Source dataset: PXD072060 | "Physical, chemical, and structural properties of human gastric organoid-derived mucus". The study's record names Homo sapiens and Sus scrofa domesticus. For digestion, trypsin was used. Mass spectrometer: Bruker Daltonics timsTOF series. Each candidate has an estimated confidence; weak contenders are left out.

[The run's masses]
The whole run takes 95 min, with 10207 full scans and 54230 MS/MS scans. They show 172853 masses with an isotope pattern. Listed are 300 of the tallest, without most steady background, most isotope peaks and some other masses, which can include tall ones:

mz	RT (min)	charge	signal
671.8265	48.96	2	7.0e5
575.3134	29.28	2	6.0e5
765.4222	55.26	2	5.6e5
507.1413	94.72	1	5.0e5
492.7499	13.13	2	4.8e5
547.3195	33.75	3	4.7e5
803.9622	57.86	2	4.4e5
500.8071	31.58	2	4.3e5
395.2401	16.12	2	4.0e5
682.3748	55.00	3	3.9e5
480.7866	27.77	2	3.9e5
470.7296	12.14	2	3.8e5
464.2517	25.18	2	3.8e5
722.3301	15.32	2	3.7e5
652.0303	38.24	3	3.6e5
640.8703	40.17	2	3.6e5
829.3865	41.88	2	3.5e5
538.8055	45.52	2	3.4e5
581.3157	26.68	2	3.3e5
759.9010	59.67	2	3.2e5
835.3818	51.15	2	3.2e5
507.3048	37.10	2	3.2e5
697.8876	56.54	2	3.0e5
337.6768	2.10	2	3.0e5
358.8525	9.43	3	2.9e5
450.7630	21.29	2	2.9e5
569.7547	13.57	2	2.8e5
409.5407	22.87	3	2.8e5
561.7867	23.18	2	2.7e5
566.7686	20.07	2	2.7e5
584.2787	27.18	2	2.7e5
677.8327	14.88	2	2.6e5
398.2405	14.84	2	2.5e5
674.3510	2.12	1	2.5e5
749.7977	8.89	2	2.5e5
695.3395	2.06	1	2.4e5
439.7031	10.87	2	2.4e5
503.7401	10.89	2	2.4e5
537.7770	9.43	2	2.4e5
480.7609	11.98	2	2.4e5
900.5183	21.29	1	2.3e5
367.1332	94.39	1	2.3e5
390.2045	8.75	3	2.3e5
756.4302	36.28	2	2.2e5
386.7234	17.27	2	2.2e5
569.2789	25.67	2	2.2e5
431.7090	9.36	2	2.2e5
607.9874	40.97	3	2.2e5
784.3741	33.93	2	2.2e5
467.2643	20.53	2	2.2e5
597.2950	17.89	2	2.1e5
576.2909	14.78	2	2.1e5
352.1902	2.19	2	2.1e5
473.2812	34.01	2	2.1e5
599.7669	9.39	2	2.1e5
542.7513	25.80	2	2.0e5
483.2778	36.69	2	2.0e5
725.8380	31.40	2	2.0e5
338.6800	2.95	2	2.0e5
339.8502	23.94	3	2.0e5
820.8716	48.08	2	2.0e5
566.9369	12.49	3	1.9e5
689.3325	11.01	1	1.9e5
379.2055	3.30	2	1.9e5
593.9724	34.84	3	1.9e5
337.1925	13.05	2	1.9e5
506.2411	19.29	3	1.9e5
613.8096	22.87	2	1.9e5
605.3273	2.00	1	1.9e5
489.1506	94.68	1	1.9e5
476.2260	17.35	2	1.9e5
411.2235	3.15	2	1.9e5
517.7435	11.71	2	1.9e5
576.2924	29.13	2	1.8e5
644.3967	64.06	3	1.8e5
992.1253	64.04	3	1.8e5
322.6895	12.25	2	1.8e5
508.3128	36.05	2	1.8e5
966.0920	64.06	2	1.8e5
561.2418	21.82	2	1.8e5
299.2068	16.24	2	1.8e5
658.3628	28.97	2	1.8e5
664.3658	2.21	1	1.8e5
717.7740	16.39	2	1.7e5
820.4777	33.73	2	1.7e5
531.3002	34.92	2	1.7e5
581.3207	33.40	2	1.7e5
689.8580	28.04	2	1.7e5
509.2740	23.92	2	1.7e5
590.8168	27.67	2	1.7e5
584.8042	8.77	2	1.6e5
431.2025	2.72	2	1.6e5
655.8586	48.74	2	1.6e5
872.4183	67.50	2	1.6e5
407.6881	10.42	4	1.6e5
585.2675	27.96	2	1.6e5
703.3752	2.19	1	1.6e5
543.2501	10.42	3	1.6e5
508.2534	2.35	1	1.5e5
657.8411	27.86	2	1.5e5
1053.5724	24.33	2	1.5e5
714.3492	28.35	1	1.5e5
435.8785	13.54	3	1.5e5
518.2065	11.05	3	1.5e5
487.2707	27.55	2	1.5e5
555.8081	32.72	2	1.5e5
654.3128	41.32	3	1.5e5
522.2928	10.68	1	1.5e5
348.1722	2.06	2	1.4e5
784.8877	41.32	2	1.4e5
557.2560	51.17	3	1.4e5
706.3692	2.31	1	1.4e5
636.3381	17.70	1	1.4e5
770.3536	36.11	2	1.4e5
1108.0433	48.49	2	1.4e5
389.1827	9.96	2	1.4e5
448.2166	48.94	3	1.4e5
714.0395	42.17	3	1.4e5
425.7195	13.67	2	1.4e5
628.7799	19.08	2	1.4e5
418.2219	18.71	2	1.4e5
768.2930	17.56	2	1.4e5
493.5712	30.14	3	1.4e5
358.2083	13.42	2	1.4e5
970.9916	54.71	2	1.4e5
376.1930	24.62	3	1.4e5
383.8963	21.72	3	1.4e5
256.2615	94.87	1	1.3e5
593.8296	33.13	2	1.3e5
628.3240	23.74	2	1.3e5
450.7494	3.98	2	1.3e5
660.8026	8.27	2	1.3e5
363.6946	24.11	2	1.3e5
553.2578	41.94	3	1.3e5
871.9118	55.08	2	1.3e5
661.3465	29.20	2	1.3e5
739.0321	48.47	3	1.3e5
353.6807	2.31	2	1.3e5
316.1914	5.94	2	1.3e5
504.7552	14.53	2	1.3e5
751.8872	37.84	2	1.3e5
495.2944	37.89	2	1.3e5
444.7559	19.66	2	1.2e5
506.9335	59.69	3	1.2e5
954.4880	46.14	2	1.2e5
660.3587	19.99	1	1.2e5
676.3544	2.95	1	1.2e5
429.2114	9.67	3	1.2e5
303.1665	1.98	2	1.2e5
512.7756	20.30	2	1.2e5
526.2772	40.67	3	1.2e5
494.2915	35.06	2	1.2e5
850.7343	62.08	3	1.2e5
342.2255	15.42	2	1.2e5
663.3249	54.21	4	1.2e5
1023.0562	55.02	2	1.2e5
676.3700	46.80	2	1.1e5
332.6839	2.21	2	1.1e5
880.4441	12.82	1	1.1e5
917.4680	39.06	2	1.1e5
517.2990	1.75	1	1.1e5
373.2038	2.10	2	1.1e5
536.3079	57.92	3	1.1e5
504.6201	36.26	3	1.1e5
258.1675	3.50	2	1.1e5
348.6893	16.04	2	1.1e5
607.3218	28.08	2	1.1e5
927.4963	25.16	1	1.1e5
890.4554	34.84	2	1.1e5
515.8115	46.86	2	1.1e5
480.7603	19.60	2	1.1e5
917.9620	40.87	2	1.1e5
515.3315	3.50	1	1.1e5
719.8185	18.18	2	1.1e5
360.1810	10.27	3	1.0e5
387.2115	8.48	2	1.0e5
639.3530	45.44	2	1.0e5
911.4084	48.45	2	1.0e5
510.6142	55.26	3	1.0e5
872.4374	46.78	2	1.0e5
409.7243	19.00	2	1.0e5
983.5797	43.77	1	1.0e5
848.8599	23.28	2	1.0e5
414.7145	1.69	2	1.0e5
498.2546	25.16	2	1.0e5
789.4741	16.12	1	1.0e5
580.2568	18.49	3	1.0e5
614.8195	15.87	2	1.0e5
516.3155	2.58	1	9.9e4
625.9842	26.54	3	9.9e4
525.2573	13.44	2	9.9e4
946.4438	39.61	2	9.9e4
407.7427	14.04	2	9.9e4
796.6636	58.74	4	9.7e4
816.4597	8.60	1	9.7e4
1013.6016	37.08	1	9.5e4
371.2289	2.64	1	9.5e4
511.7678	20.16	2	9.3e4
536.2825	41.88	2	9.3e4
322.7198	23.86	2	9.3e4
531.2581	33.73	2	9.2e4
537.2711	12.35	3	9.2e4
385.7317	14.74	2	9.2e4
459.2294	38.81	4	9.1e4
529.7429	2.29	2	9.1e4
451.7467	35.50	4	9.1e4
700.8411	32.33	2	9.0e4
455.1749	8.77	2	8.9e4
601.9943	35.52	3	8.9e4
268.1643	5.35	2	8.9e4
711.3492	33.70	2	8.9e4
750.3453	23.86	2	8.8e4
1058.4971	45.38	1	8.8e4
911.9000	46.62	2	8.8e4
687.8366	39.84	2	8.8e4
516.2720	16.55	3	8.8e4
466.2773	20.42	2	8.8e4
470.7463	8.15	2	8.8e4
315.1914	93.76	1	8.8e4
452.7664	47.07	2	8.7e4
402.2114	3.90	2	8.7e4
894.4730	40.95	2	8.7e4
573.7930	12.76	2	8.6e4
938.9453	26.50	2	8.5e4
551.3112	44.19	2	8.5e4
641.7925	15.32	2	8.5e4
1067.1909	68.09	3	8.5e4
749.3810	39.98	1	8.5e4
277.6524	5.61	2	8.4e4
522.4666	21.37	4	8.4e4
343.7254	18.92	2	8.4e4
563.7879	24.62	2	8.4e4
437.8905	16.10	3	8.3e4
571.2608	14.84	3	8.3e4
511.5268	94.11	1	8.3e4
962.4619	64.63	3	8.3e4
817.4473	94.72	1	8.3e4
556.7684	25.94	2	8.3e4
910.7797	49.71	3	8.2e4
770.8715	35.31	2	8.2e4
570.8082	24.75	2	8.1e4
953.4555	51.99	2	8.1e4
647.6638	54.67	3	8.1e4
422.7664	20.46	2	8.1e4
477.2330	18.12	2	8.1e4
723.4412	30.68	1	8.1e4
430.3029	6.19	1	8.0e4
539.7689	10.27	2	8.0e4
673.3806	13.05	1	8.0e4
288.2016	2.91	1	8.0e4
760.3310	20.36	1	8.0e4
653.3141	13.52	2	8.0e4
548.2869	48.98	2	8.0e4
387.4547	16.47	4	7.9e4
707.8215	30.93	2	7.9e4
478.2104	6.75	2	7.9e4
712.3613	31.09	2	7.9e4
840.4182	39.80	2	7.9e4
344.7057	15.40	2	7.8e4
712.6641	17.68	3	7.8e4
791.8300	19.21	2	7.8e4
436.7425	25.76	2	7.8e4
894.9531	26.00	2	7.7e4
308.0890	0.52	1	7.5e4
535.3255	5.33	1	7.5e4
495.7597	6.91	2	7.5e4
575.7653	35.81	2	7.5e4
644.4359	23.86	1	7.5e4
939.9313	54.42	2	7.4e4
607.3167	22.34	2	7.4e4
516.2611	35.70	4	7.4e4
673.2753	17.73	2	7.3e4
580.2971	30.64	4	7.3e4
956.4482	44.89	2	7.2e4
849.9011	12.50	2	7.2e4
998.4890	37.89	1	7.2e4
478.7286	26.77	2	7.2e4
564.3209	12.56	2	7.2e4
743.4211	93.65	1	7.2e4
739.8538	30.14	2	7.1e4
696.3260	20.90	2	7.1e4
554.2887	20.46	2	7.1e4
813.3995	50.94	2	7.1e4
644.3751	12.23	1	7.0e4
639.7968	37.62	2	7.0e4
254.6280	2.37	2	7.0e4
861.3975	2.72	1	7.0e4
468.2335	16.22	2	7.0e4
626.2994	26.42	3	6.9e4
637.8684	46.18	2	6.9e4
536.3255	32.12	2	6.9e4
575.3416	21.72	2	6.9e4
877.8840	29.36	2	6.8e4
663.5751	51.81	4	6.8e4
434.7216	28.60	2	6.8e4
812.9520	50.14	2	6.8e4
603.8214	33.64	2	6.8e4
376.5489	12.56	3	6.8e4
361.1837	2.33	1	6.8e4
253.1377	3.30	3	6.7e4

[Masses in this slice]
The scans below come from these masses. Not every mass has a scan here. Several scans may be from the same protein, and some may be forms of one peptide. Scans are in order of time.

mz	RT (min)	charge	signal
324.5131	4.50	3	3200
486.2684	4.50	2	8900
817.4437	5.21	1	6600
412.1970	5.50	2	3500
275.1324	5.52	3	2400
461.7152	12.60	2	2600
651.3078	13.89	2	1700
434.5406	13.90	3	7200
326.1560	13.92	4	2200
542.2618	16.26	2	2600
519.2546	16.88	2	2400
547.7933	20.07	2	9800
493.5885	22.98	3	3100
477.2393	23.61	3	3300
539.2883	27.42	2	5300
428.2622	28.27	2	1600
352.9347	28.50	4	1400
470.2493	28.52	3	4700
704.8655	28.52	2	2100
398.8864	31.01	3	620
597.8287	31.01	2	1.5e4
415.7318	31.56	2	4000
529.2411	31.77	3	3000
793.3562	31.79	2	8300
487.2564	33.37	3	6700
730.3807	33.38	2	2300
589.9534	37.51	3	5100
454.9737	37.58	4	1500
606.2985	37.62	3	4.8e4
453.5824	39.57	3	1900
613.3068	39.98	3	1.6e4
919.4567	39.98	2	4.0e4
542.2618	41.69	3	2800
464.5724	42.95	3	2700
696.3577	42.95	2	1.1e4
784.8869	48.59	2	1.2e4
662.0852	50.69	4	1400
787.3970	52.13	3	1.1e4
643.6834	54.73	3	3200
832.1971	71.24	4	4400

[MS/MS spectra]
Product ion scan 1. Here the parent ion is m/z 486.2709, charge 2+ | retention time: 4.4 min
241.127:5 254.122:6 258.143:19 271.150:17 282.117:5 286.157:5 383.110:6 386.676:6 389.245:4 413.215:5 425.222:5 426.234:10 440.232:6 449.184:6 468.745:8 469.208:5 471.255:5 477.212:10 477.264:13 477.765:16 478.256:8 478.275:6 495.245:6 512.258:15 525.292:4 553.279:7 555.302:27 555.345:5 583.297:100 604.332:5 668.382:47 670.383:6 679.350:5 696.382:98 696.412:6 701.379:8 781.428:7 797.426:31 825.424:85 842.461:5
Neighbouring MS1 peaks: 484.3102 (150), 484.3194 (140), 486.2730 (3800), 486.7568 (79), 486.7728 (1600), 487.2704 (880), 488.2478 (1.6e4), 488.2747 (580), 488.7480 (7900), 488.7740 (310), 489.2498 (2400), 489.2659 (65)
Match: NRPGSALEK, probability 99%
Matched peaks: b2-NH3 at 254.122; y2-H2O at 258.143; b2 at 271.150; y3 at 389.245; b8²⁺ at 413.215; b4 at 425.222; int(PGSAL) at 426.234; precursor-H2O²⁺ at 477.264; b5 at 512.258; a6 at 555.302; b6 at 583.297; y6 at 604.332; a7 at 668.382; b7-NH3 at 679.350; b7 at 696.382; y7 at 701.379; a8 at 797.426; b8 at 825.424

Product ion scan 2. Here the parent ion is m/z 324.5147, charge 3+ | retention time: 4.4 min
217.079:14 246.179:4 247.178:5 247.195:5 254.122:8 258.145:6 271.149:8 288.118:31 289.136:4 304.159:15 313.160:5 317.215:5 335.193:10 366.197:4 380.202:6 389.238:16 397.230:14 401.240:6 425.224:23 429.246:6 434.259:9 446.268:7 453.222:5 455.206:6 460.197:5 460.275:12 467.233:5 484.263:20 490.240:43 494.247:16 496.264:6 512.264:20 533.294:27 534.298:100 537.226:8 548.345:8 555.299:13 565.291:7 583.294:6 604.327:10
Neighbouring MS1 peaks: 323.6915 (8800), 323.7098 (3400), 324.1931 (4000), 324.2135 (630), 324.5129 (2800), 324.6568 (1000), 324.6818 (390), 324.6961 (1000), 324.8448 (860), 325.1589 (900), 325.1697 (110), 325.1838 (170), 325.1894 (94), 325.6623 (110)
The same neutral mass as scan 1, at another charge and at about the same time. The peaks in common include that scan's b2, b4, b5, b6, y3 and y6.
Match: NRPGSALEK, probability 99%
Matched peaks: b2-NH3 at 254.122; y2-H2O at 258.145; b2 at 271.149; y3 at 389.238; a4 at 397.230; b4 at 425.224; y8²⁺ at 429.246; y4 at 460.275; a5 at 484.263; b5-H2O at 494.247; b5 at 512.264; a6 at 555.299; b6-H2O at 565.291; b6 at 583.294; y6 at 604.327

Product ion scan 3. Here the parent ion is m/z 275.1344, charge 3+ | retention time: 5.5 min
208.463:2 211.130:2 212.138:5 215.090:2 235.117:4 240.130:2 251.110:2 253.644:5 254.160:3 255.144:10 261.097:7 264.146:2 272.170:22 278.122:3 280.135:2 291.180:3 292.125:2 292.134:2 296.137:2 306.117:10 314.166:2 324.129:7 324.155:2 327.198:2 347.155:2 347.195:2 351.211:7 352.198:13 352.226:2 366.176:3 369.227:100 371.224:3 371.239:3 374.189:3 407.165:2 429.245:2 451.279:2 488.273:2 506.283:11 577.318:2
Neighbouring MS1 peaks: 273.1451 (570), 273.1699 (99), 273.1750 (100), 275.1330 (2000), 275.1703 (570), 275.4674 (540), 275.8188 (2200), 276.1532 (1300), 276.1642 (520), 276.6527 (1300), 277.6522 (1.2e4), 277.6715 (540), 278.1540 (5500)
Match: MDAHPPR, probability 99%
Matched peaks: int(HP) at 235.117; y4²⁺ at 253.644; y2-H2O at 254.160; y2-NH3 at 255.144; y2 at 272.170; int(DAH) at 324.129; y3-H2O at 351.211; y3-NH3 at 352.198; y3 at 369.227; y4-H2O at 488.273; y4 at 506.283; y5 at 577.318

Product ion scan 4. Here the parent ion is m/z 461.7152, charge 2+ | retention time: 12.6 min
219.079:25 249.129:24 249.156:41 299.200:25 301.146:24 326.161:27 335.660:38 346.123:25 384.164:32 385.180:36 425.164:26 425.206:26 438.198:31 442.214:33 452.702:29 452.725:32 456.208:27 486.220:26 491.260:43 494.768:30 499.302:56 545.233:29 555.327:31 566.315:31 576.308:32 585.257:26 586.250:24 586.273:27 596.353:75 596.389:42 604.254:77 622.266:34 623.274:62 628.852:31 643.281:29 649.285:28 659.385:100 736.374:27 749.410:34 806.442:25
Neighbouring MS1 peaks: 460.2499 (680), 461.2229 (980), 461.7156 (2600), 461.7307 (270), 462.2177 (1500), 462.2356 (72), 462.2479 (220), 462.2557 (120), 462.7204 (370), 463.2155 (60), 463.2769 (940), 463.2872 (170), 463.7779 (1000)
Match: unidentified

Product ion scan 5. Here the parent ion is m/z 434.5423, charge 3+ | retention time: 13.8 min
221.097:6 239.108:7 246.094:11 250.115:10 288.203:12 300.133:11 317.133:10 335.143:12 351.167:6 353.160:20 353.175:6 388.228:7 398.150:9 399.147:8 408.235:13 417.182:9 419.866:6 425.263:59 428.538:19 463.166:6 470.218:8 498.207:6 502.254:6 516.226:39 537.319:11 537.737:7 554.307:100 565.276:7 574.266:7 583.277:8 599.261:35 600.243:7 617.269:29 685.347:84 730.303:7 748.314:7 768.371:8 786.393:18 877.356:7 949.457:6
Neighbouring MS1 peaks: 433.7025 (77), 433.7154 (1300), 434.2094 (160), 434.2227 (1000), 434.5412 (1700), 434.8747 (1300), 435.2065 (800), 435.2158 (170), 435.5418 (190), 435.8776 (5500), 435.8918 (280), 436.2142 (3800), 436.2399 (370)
Match: HTNYTMEHIR, probability 99%
Matched peaks: y2 at 288.203; b5-H2O²⁺ at 300.133; b3-H2O at 335.143; b3 at 353.160; int(MEH) at 398.150; y3-NH3 at 408.235; y3 at 425.263; precursor-H2O³⁺ at 428.538; b4-H2O at 498.207; b4 at 516.226; y4 at 554.307; y9-NH3²⁺ at 574.266; b5-H2O at 599.261; b5-NH3 at 600.243; b5 at 617.269; y5 at 685.347; b6-H2O at 730.303; b6 at 748.314; y6-H2O at 768.371; y6 at 786.393; b7 at 877.356; y7 at 949.457

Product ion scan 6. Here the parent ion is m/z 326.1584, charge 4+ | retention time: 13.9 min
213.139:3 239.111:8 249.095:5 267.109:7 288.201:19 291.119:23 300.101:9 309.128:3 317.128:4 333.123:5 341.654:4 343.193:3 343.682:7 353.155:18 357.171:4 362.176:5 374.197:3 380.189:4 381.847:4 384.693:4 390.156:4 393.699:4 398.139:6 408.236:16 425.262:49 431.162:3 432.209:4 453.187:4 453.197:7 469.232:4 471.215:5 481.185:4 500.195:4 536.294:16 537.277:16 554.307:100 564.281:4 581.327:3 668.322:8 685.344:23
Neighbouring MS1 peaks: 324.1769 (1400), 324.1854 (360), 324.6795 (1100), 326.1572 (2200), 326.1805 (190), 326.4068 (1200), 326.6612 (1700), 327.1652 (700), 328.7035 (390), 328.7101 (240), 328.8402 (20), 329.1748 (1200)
Same neutral mass as scan 5, in a different charge state and at about the same time. Recurring here: that scan's b3, y2, y3, y4 and y5.
Match: HTNYTMEHIR, probability 99%
Matched peaks: y3²⁺ at 213.139; b2 at 239.111; int(EH-H2O) at 249.095; int(EH) at 267.109; y2 at 288.201; b3 at 353.155; y6-H2O²⁺ at 384.693; y6²⁺ at 393.699; y3-NH3 at 408.236; y3 at 425.262; y4-H2O at 536.294; y4-NH3 at 537.277; y4 at 554.307; y5-NH3 at 668.322; y5 at 685.344

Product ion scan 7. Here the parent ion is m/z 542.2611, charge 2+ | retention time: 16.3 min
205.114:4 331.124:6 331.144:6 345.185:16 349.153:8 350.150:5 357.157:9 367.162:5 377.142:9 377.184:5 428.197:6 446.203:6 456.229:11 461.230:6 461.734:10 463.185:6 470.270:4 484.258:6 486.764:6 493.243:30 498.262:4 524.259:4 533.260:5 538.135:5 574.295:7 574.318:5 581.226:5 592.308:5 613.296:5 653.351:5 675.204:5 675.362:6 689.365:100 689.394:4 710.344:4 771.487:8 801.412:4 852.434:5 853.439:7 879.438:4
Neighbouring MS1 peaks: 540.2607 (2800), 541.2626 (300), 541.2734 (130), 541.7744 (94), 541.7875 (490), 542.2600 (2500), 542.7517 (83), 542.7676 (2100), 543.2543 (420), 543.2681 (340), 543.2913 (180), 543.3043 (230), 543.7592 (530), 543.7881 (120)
Match: GSSYPVC(+57.02)VSK, probability 90%
Matched peaks: y6²⁺ at 345.185; int(PVC(+57.02)) at 357.157; b4-H2O at 377.142; int(VC(+57.02)VS) at 446.203; int(PVC(+57.02)V) at 456.229; y8-H2O²⁺ at 461.230; y4 at 493.243; precursor-H2O²⁺ at 533.260; y5-H2O at 574.295; y5 at 592.308; y6 at 689.365; y7 at 852.434

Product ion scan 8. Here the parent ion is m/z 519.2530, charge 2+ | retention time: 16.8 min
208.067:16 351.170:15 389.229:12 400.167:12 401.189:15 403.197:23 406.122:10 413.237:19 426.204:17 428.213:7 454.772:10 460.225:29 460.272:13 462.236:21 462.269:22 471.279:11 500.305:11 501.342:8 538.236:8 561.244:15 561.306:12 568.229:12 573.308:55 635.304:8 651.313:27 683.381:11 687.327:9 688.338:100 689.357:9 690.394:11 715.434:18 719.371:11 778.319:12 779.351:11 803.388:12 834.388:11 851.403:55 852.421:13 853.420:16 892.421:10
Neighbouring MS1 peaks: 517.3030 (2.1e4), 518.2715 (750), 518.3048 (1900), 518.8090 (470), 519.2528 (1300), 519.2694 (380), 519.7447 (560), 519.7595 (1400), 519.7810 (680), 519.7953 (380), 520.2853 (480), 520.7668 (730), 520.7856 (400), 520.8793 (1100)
Match: SVYDLGNNR, probability 99%
Matched peaks: y3 at 403.197; y7²⁺ at 426.204; y4 at 460.225; y5 at 573.308; b6 at 635.304; y6 at 688.338; y7-NH3 at 834.388; y7 at 851.403

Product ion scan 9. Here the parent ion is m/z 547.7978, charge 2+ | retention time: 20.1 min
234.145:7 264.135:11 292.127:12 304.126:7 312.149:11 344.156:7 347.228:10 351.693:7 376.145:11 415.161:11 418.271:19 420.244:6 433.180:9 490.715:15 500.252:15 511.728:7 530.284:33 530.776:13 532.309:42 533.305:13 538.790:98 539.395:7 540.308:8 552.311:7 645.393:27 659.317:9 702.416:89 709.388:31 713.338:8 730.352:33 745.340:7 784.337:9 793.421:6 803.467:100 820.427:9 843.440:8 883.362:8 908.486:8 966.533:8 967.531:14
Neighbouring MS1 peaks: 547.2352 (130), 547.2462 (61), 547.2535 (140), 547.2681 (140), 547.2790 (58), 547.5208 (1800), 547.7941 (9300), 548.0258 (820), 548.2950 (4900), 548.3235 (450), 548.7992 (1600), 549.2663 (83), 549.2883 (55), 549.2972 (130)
Match: QYTGINAISK, probability 99%
Matched peaks: y2 at 234.145; a2 at 264.135; b2 at 292.127; y3 at 347.228; b3-NH3 at 376.145; y4 at 418.271; b4-NH3 at 433.180; y5 at 532.309; precursor-H2O²⁺ at 538.790; y6 at 645.393; b6-H2O at 659.317; y7 at 702.416; b7-H2O at 730.352; y8 at 803.467; b8-H2O at 843.440; y9 at 966.533

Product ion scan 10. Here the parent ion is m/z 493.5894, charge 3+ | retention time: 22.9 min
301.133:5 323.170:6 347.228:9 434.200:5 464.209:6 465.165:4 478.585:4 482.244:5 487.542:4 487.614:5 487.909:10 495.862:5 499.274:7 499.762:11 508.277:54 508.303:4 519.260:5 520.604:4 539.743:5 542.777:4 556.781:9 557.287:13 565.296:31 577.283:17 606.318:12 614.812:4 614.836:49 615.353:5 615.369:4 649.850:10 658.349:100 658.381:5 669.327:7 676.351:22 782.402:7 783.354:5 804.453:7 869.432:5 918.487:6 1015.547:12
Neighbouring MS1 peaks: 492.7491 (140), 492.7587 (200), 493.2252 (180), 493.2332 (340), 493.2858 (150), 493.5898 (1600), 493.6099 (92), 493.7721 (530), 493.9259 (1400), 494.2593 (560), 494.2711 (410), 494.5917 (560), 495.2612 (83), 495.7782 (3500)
Match: YSVNEGLVAEIER, probability 30% or SYGRPRTSNRER, probability 20% or none of these, probability 50%
The fragments do not clearly separate these candidates.
Matched peaks (top candidate): b4 at 464.209; precursor-NH3³⁺ at 487.909; y9-H2O²⁺ at 499.274; y9-NH3²⁺ at 499.762; y9²⁺ at 508.277; y10-NH3²⁺ at 556.781; y10²⁺ at 565.296; y11-NH3²⁺ at 606.318; y11²⁺ at 614.836; y12²⁺ at 658.349; y9 at 1015.547

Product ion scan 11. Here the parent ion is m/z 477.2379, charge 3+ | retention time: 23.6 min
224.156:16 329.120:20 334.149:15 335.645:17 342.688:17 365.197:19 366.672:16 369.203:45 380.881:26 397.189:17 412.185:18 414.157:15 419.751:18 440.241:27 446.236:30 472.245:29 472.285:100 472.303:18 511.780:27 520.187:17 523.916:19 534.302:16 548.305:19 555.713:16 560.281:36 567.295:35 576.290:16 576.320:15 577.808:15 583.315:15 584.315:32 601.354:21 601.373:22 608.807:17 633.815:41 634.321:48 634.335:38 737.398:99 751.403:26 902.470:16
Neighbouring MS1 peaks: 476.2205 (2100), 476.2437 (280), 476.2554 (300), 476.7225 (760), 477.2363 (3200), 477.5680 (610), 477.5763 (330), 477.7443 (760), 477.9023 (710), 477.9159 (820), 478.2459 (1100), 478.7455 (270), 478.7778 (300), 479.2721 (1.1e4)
Match: YDEWVHQPVTR, probability 99%
Matched peaks: y6²⁺ at 369.203; y4 at 472.285; y8²⁺ at 511.780; y9-H2O²⁺ at 567.295; y9²⁺ at 576.290; y5-NH3 at 583.315; y10²⁺ at 633.815; y10²⁺+i at 634.321; y6 at 737.398

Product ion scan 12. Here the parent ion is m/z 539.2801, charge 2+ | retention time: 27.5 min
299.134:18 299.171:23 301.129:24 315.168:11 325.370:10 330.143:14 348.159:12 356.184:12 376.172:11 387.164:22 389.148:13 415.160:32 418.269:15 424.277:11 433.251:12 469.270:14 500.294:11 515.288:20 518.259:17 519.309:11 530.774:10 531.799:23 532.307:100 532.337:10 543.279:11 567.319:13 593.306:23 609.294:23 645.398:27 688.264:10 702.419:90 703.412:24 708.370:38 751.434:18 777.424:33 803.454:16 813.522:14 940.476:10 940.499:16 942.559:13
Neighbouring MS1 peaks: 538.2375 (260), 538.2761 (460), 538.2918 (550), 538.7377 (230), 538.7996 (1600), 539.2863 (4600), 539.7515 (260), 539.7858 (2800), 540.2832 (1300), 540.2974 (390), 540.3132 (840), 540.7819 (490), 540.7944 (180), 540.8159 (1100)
Compared with scan 9, this peptide measures about 17.04 Da lighter. Recurring here: that scan's y4, y5, y6 and y7.
Match: (-17.03)-QYTGINAISK, probability 99%
Matched peaks: int(INA) at 299.171; a3 at 348.159; b4-H2O at 415.160; y4 at 418.269; y5-NH3 at 515.288; precursor-NH3²⁺ at 530.774; y5 at 532.307; y6 at 645.398; y7 at 702.419

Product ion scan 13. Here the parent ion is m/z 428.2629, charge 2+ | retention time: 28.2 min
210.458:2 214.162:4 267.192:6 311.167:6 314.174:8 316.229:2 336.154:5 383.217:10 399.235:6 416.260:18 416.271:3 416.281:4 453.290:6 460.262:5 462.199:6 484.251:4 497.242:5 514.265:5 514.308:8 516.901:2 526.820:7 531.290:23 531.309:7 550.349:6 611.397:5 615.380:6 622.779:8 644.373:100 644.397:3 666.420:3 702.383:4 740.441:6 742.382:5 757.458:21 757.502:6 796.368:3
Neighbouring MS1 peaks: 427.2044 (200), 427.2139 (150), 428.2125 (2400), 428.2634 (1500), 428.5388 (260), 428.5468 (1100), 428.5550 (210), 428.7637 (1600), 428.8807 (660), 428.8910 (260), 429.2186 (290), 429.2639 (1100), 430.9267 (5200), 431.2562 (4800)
Match: no reliable match

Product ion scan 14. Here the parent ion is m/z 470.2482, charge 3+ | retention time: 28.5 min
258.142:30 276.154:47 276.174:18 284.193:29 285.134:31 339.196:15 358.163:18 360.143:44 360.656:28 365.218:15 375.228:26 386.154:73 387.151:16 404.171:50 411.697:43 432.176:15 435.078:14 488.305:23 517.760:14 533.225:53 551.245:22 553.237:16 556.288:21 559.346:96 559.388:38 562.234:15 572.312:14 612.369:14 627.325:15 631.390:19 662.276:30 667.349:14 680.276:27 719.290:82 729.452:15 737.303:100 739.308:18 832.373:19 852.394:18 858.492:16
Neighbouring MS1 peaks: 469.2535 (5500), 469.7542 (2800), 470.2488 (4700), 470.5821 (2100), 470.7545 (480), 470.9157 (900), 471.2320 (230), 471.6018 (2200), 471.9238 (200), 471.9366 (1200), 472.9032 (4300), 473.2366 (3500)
Match: EHHFEGIALVEK, probability 99%
Matched peaks: y2-H2O at 258.142; y2 at 276.154; int(HF) at 285.134; b6-H2O²⁺ at 360.143; y3 at 375.228; b3-H2O at 386.154; b3 at 404.171; y4 at 488.305; b9²⁺ at 517.760; b4-H2O at 533.225; b4 at 551.245; y5 at 559.346; b5-H2O at 662.276; b5 at 680.276; b6-H2O at 719.290; y7 at 729.452; b6 at 737.303; b7-H2O at 832.373; y8 at 858.492

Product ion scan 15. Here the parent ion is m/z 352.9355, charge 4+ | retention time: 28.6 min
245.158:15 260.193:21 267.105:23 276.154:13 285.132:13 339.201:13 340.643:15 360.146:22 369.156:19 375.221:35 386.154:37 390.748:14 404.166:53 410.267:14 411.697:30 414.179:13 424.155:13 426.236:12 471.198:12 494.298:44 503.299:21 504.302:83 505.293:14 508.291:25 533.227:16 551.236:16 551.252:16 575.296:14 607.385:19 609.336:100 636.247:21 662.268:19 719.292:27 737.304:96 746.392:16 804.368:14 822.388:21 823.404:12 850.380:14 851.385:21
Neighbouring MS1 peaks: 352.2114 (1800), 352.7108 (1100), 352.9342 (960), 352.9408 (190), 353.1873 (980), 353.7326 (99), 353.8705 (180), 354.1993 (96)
Same neutral mass as scan 14, at another charge and at about the same time. Shared peaks include scan 14's b3, b4, b6, y2 and y3.
Match: EHHFEGIALVEK, probability 99%
Matched peaks: b2 at 267.105; y2 at 276.154; b5²⁺ at 340.643; b6-H2O²⁺ at 360.146; b6²⁺ at 369.156; y3 at 375.221; b3-H2O at 386.154; b3 at 404.166; int(HFE) at 414.179; int(HFEG) at 471.198; b4-H2O at 533.227; b4 at 551.236; b5-H2O at 662.268; b6-H2O at 719.292; b6 at 737.304; a7 at 822.388; b7 at 850.380

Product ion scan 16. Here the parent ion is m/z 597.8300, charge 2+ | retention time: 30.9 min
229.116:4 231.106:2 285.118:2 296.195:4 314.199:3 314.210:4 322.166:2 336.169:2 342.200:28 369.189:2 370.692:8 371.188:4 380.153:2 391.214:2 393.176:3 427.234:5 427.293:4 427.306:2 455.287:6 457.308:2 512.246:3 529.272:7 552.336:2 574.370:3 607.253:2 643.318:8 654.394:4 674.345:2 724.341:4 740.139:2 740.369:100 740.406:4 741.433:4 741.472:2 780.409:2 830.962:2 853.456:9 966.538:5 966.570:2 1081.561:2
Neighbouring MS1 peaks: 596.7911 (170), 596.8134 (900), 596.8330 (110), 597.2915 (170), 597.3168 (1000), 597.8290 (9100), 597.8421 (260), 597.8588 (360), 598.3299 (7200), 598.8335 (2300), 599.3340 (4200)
Match: IDIIPNPQER, probability 99%
Matched peaks: b2 at 229.116; a3 at 314.210; y5²⁺ at 322.166; b3 at 342.200; y6²⁺ at 370.692; y7²⁺ at 427.234; a4 at 427.293; b4 at 455.287; y4-NH3 at 512.246; y4 at 529.272; b5 at 552.336; y5 at 643.318; y6 at 740.369; y7 at 853.456; y8 at 966.538; y9 at 1081.561

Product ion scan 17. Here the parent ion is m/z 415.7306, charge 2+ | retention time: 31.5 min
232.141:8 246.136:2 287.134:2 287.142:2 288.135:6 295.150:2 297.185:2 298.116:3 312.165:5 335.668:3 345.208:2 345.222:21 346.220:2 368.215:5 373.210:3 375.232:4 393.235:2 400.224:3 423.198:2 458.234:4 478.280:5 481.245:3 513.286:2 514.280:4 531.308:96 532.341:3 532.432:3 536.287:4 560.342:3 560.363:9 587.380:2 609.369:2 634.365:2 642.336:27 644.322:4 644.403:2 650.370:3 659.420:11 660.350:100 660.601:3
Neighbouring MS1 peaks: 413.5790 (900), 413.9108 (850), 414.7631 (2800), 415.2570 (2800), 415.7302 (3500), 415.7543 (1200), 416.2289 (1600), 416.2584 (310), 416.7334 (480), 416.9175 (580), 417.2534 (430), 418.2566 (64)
Match: not identified

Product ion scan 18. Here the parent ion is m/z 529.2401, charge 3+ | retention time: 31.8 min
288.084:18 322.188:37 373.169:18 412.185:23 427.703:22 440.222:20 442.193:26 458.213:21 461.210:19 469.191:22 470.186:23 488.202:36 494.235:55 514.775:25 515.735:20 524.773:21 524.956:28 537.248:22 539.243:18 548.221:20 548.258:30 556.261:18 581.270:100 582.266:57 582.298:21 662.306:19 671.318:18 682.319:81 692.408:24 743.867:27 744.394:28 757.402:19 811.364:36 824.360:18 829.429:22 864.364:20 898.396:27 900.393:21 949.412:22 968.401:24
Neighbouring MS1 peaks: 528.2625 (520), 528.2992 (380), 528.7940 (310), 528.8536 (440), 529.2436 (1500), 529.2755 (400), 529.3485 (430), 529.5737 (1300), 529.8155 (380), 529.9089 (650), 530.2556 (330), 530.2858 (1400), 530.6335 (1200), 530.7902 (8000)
Match: SLGDDISSETSGDFR, probability 99%
Matched peaks: int(GDD) at 288.084; y2 at 322.188; b4 at 373.169; b5-H2O at 470.186; b5 at 488.202; y4 at 494.235; y5 at 581.270; y6 at 682.319; y7 at 811.364; y8 at 898.396; y9-NH3 at 968.401

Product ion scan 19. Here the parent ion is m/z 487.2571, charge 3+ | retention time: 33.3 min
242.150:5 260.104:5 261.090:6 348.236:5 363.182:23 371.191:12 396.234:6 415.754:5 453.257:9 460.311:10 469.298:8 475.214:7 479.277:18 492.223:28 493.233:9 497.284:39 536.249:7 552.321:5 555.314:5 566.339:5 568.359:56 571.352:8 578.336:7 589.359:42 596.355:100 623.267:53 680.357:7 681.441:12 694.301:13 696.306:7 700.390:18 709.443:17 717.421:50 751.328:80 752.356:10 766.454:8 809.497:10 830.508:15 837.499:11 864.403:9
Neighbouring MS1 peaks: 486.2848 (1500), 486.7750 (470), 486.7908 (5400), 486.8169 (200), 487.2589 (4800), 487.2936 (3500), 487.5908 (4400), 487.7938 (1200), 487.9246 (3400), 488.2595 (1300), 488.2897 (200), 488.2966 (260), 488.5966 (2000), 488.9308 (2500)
Match: ARPATVLGAMEMGR, probability 99%
Matched peaks: int(LGA) at 242.150; int(ME) at 261.090; y3 at 363.182; b4 at 396.234; b5-H2O at 479.277; y4 at 492.223; b5 at 497.284; a6 at 568.359; b6-H2O at 578.336; b6 at 596.355; y5 at 623.267; a7 at 681.441; y6 at 694.301; b7 at 709.443; y7 at 751.328; b8 at 766.454; a9 at 809.497; b9 at 837.499; y8 at 864.403

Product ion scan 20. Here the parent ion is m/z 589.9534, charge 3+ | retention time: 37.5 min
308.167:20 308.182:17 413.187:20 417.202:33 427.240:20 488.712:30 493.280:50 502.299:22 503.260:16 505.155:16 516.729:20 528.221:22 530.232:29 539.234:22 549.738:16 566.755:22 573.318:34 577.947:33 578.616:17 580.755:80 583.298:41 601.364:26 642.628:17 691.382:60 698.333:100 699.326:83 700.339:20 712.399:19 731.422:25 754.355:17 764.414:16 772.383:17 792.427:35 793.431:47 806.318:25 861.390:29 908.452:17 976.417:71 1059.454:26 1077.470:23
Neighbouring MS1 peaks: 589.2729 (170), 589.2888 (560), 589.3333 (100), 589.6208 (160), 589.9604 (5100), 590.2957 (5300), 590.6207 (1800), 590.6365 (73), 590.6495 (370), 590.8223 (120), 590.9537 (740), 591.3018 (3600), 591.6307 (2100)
Match: GIHFQDYDTTPFQAK, probability 99%
Matched peaks: b3 at 308.167; b8²⁺ at 488.712; y4 at 493.280; int(HFQD) at 528.221; b9-H2O²⁺ at 530.232; b9²⁺ at 539.234; b10-H2O²⁺ at 580.755; b5 at 583.298; y6 at 691.382; b6 at 698.333; y7 at 792.427; b7 at 861.390; b8 at 976.417; b9-H2O at 1059.454; b9 at 1077.470

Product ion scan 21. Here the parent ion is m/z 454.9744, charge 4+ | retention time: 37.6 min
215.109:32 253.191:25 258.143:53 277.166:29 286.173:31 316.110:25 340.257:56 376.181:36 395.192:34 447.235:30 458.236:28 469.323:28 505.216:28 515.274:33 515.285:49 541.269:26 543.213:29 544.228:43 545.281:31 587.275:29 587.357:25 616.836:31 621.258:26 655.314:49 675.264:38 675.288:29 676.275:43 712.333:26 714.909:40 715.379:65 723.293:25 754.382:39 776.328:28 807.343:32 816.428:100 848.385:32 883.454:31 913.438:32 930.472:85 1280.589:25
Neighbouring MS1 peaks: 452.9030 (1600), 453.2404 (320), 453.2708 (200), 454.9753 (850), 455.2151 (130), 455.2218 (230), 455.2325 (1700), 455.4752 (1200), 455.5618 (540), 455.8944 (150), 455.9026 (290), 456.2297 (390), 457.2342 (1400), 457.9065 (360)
Match: MLDAEDIVNTARPDEK, probability 90%
Matched peaks: y9²⁺ at 515.274; b6 at 675.264; y6 at 715.379; y7 at 816.428; y8-NH3 at 913.438; y8 at 930.472

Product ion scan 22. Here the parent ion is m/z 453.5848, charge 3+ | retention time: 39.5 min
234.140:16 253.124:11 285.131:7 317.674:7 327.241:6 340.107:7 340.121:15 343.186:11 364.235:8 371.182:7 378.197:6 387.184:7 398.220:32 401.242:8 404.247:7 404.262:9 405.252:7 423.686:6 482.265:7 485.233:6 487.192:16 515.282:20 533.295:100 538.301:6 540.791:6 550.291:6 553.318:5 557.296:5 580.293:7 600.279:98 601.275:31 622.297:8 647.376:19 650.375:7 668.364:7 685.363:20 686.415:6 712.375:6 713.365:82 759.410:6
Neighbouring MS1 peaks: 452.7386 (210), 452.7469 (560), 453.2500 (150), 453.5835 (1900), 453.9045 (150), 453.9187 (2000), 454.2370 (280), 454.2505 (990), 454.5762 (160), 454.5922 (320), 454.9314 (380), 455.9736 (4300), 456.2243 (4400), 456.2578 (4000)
Match: LFHSDLIEGLSK, probability 99%
Matched peaks: b3 at 398.220; y4 at 404.247; int(FHSD) at 487.192; y5-H2O at 515.282; y5 at 533.295; y10-H2O²⁺ at 540.791; b5 at 600.279; b6 at 713.365

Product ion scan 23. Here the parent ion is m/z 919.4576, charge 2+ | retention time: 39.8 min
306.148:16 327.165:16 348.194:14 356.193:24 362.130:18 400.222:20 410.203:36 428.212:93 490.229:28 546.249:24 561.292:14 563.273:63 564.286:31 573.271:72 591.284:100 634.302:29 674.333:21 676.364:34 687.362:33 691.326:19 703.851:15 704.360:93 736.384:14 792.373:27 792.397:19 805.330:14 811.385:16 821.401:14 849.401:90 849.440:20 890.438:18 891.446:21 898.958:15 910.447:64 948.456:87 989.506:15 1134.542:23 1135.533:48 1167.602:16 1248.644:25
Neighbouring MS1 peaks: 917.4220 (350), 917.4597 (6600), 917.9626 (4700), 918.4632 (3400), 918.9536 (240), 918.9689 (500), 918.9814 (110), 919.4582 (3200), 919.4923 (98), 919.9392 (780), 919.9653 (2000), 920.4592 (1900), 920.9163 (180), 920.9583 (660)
Match: TPSAAYLWVGTGASEAEK, probability 99%
Matched peaks: int(PSAA) at 327.165; int(AYL) at 348.194; b5-H2O at 410.203; b5 at 428.212; int(PSAAY) at 490.229; y5 at 563.273; b6-H2O at 573.271; y6 at 634.302; a7 at 676.364; y7 at 691.326; b7 at 704.360; y8 at 792.373; y9 at 849.401; b8 at 890.438; precursor-H2O²⁺ at 910.447; y10 at 948.456; b9 at 989.506; y11 at 1134.542

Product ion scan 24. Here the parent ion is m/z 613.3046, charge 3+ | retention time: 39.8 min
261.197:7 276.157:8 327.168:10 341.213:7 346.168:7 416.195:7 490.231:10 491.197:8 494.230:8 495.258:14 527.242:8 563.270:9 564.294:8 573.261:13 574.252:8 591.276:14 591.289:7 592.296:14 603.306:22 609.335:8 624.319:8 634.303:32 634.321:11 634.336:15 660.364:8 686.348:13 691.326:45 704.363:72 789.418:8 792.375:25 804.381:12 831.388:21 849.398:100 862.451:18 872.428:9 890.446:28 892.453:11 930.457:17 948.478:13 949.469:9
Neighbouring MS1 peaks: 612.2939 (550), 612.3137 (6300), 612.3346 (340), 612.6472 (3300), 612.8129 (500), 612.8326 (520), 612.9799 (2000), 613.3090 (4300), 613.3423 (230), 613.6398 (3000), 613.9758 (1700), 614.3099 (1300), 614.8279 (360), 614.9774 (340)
The same neutral mass as scan 23, in a different charge state and at about the same time. The peaks in common include that scan's b7, b8, y5, y6, y7, y8 and y9.
Match: TPSAAYLWVGTGASEAEK, probability 99%
Matched peaks: y2 at 276.157; int(PSAA) at 327.168; y7²⁺ at 346.168; y9-H2O²⁺ at 416.195; int(PSAAY) at 490.231; y5 at 563.270; b6 at 591.276; y12²⁺ at 624.319; y6 at 634.303; b7-H2O at 686.348; y7 at 691.326; b7 at 704.363; y8 at 792.375; y9-H2O at 831.388; y9 at 849.398; a8 at 862.451; b8-H2O at 872.428; b8 at 890.446; y10-H2O at 930.457

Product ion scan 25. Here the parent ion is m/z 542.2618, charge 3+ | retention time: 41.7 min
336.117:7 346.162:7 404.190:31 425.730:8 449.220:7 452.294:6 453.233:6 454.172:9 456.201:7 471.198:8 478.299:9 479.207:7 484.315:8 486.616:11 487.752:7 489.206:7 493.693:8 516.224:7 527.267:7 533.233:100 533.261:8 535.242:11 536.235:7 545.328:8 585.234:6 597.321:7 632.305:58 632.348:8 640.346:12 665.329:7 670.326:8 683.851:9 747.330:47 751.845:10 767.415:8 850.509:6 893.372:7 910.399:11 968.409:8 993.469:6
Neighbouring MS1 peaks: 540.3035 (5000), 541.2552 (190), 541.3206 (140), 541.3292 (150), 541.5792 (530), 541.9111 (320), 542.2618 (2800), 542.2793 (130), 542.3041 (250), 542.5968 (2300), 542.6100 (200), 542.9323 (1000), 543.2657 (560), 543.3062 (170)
Match: AC(+57.02)LISLGYDVENDR, probability 90%
Matched peaks: y3 at 404.190; b5-H2O at 527.267; y4 at 533.233; y5 at 632.305; b6-H2O at 640.346; y6 at 747.330; y7-NH3 at 893.372; y7 at 910.399; b9 at 993.469

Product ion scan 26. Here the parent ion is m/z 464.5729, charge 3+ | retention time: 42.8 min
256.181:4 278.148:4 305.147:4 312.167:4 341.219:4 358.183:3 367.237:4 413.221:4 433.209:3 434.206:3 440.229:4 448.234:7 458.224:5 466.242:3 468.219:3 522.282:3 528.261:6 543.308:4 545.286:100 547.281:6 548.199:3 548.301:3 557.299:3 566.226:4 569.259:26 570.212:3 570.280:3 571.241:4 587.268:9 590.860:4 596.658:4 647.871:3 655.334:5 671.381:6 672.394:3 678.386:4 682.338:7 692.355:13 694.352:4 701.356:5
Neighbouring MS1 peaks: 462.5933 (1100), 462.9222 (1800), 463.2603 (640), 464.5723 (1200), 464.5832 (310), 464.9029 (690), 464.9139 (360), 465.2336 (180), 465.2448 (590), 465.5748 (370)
Match: QVETELFPC(+57.02)LR, probability 99%
Matched peaks: y3 at 448.234; b4 at 458.224; y4-NH3 at 528.261; y4 at 545.286; b5-H2O at 569.259; b5 at 587.268; b6-H2O at 682.338; y5 at 692.355

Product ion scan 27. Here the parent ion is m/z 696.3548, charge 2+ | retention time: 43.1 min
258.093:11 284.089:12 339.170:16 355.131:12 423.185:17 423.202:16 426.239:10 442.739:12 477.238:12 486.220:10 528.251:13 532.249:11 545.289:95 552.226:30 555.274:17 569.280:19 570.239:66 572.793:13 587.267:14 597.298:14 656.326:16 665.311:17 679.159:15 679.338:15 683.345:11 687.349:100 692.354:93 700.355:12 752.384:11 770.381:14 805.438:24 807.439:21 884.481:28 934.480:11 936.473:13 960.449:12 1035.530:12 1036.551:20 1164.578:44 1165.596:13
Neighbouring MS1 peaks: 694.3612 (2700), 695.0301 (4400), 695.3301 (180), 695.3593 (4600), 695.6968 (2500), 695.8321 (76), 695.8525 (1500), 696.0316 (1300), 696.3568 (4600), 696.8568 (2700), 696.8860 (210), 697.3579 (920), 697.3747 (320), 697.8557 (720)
Same neutral mass as scan 26, at another charge and at about the same time. The peaks in common include that scan's b5, y4 and y5.
Match: QVETELFPC(+57.02)LR, probability 99%
Matched peaks: int(PC(+57.02)) at 258.093; b3-H2O at 339.170; y4 at 545.289; b5-NH3 at 570.239; b5 at 587.267; precursor-H2O²⁺ at 687.349; y5 at 692.354; b6 at 700.355; y6 at 805.438; y7 at 934.480; y8 at 1035.530; y9 at 1164.578

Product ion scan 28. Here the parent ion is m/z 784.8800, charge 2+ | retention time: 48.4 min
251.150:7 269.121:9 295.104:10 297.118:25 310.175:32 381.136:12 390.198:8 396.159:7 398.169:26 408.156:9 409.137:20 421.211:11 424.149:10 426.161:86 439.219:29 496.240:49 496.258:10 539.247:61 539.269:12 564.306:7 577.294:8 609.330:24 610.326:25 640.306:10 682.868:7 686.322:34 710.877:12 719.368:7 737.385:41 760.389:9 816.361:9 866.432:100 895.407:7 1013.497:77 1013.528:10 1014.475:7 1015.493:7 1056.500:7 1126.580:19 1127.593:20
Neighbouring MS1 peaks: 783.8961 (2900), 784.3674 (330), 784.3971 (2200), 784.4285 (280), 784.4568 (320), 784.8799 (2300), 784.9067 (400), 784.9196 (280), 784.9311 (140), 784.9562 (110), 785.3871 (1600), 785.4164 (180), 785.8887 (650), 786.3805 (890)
Match: unknown

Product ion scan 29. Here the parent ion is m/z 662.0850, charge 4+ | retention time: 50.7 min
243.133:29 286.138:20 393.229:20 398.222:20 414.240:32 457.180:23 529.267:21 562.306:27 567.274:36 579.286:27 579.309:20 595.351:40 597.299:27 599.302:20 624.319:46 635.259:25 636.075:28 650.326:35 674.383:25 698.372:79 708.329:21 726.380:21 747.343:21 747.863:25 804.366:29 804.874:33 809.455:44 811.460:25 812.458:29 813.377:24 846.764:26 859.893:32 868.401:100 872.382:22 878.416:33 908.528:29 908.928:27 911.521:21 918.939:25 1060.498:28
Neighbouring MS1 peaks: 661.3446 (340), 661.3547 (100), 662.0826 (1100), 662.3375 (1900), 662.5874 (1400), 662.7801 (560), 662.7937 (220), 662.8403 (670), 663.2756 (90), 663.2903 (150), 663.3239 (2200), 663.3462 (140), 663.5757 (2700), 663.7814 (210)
Match: AVELLGDIVQNC(+57.02)SLEDSQIEKER, probability 90%
Matched peaks: int(LGD) at 286.138; y3-H2O at 414.240; y9²⁺ at 567.274; y5 at 674.383; b7 at 698.372; y12²⁺ at 747.343; y13²⁺ at 804.366; y13²⁺+i at 804.874; b8 at 811.460; y14-NH3²⁺ at 859.893; y14²⁺ at 868.401; y15-H2O²⁺ at 908.928; y18²⁺ at 1060.498

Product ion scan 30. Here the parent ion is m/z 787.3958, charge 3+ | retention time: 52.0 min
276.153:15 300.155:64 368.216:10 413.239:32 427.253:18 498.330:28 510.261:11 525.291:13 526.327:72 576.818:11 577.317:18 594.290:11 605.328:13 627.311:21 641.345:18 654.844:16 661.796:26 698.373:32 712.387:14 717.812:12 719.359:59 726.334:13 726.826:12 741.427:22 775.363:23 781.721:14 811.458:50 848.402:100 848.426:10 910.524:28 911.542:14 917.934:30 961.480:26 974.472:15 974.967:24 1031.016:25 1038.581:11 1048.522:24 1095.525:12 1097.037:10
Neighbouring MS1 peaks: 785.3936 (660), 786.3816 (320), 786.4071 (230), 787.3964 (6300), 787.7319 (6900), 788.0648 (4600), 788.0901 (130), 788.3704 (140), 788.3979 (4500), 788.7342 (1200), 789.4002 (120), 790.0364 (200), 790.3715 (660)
Compared with scan 29, this peptide measures about 285.15 Da lighter. The peaks in common include scan 29's b7 and b8. Shifted by that mass, divided by the ion's charge: that scan's y13²⁺ to 661.796 (y11²⁺ here), y18²⁺ to 917.934 (y16²⁺ here).
Match: AVELLGDIVQNC(+57.02)SLEDSQIEK, probability 99%
Matched peaks: y2 at 276.153; b3 at 300.155; b4 at 413.239; a5 at 498.330; b5 at 526.327; y11²⁺ at 661.796; b7 at 698.373; y6 at 719.359; y13²⁺ at 775.363; precursor-NH3³⁺ at 781.721; b8 at 811.458; y7 at 848.402; b9 at 910.524; y16²⁺ at 917.934; y8 at 961.480; y17²⁺ at 974.472; y17²⁺+i at 974.967; y18²⁺ at 1031.016; b10 at 1038.581; y9 at 1048.522; y19²⁺ at 1095.525

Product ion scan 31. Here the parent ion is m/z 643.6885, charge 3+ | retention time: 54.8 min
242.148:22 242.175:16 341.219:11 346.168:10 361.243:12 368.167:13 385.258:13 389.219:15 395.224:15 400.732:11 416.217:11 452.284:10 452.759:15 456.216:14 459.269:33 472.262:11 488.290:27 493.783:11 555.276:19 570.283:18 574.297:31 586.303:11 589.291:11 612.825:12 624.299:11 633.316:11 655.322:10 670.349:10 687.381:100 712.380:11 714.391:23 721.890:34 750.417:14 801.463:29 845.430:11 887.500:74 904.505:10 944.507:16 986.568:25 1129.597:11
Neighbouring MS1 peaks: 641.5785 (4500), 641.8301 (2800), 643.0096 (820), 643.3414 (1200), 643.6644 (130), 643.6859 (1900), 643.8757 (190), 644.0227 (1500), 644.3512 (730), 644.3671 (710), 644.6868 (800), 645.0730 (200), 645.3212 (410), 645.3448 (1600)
Match: LQFVPETQVSLLDNGLR, probability 99%
Matched peaks: b2 at 242.148; b3 at 389.219; y7²⁺ at 400.732; int(TQVS) at 416.217; y4 at 459.269; b4 at 488.290; y9²⁺ at 493.783; int(PETQV) at 555.276; y5 at 574.297; y6-NH3 at 670.349; y6 at 687.381; y13-H2O²⁺ at 712.380; b6 at 714.391; y8 at 887.500; y9 at 986.568; b10 at 1129.597

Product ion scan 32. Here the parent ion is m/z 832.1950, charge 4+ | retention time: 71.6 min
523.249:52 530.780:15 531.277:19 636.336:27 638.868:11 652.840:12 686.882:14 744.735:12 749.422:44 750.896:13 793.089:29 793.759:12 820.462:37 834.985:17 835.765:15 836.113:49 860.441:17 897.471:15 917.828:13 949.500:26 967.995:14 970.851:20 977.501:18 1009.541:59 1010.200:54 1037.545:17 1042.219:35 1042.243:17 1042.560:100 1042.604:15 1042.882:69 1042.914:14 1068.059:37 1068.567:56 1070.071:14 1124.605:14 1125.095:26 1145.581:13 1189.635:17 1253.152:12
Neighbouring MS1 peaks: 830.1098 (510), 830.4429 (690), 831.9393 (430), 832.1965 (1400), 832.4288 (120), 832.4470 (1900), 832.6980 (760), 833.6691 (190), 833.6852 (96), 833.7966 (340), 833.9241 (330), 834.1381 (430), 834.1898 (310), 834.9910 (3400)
Match: SIVDYKPNLDLLEQQHQLIQEALIFDNK picked at isotope +1, probability 90%
Matched peaks: y4 at 523.249; y9-NH3²⁺ at 530.780; y9-NH3²⁺+i at 531.277; y5 at 636.336; y6 at 749.422; b13²⁺ at 750.896; y7 at 820.462; b21³⁺ at 835.765; y8 at 949.500; y24³⁺ at 970.851; y16²⁺ at 977.501; y26³⁺ at 1042.219; y26³⁺+i at 1042.560; b18²⁺ at 1068.059; b18²⁺+i at 1068.567; b19²⁺ at 1124.605; b10 at 1145.581; b21²⁺ at 1253.152

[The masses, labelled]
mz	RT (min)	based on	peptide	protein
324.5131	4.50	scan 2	NRPGSALEK	UQCRC1
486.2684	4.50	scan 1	NRPGSALEK	UQCRC1
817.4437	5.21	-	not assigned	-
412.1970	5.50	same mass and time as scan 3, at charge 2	MDAHPPR	GSN
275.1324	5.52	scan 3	MDAHPPR	GSN
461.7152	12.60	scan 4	not assigned	-
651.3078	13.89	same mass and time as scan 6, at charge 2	HTNYTMEHIR	ACTN4 (or a close relative)
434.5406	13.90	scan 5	HTNYTMEHIR	ACTN4 (or a close relative)
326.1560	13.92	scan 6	HTNYTMEHIR	ACTN4 (or a close relative)
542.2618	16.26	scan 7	GSSYPVC(+57.02)VSK	OAS1
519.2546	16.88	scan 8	SVYDLGNNR	PGC
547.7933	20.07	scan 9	QYTGINAISK	ACTR3
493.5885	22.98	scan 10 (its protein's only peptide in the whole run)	YSVNEGLVAEIER (only a guess)	NEDD1, if the peptide is right (rests on one peptide)
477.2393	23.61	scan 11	YDEWVHQPVTR	FA2H
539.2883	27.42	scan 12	(-17.03)-QYTGINAISK	ACTR3
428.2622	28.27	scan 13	not assigned	-
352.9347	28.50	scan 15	EHHFEGIALVEK	AKR7A3 (or a close relative)
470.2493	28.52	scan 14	EHHFEGIALVEK	AKR7A3 (or a close relative)
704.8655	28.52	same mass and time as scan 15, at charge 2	EHHFEGIALVEK	AKR7A3 (or a close relative)
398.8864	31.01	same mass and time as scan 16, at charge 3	IDIIPNPQER	HSP90AB1 (or a close relative)
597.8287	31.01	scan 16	IDIIPNPQER	HSP90AB1 (or a close relative)
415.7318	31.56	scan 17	not assigned	-
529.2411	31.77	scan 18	SLGDDISSETSGDFR	ANXA3
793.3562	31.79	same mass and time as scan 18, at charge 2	SLGDDISSETSGDFR	ANXA3
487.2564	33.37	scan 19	ARPATVLGAMEMGR	AKR7A3 (or a close relative)
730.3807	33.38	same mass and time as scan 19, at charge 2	ARPATVLGAMEMGR	AKR7A3 (or a close relative)
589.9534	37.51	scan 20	GIHFQDYDTTPFQAK	HPGD
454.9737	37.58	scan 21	MLDAEDIVNTARPDEK	ACTN4
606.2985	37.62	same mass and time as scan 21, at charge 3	MLDAEDIVNTARPDEK	ACTN4
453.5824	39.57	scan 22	LFHSDLIEGLSK	FA2H
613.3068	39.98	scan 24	TPSAAYLWVGTGASEAEK	GSN
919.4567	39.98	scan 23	TPSAAYLWVGTGASEAEK	GSN
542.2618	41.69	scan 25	AC(+57.02)LISLGYDVENDR	ACTN4
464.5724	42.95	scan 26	QVETELFPC(+57.02)LR	AKR7A3 (or a close relative)
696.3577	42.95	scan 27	QVETELFPC(+57.02)LR	AKR7A3 (or a close relative)
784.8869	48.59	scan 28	not assigned	-
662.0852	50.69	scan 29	AVELLGDIVQNC(+57.02)SLEDSQIEKER	UQCRC1
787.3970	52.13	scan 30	AVELLGDIVQNC(+57.02)SLEDSQIEK	UQCRC1
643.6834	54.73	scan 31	LQFVPETQVSLLDNGLR	UQCRC1
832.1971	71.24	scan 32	SIVDYKPNLDLLEQQHQLIQEALIFDNK picked at isotope +1	ACTN4

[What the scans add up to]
- Scans 1, 2, 29, 30 and 31: 4 peptides of Cytochrome b-c1 complex subunit 1, mitochondrial (UQCRC1, P31930). These scans cover residues 42-58, 103-111 and 143-165 of its 480 residues.
- Scans 3, 23 and 24: 2 peptides of Gelsolin (GSN, P06396). These scans cover residues 598-615 and 662-668 of its 782 residues.
- Scans 5, 6, 21, 25 and 32: 4 peptides of Alpha-actinin-4 (ACTN4, O43707). These scans cover residues 240-255, 696-733 and 792-805 of its 911 residues. 1 of the peptides could also come from a close relative.
- Scans 11 and 22: 2 peptides of Fatty acid 2-hydroxylase (FA2H, Q7L5A8). These scans cover residues 141-151 and 155-166 of its 372 residues.
- Scans 14, 15, 19, 26 and 27: 3 peptides of Aldo-keto reductase family 7 member A3 (AKR7A3, O95154). These scans cover residues 8-21, 178-188 and 239-250 of its 331 residues. Each could also come from a close relative.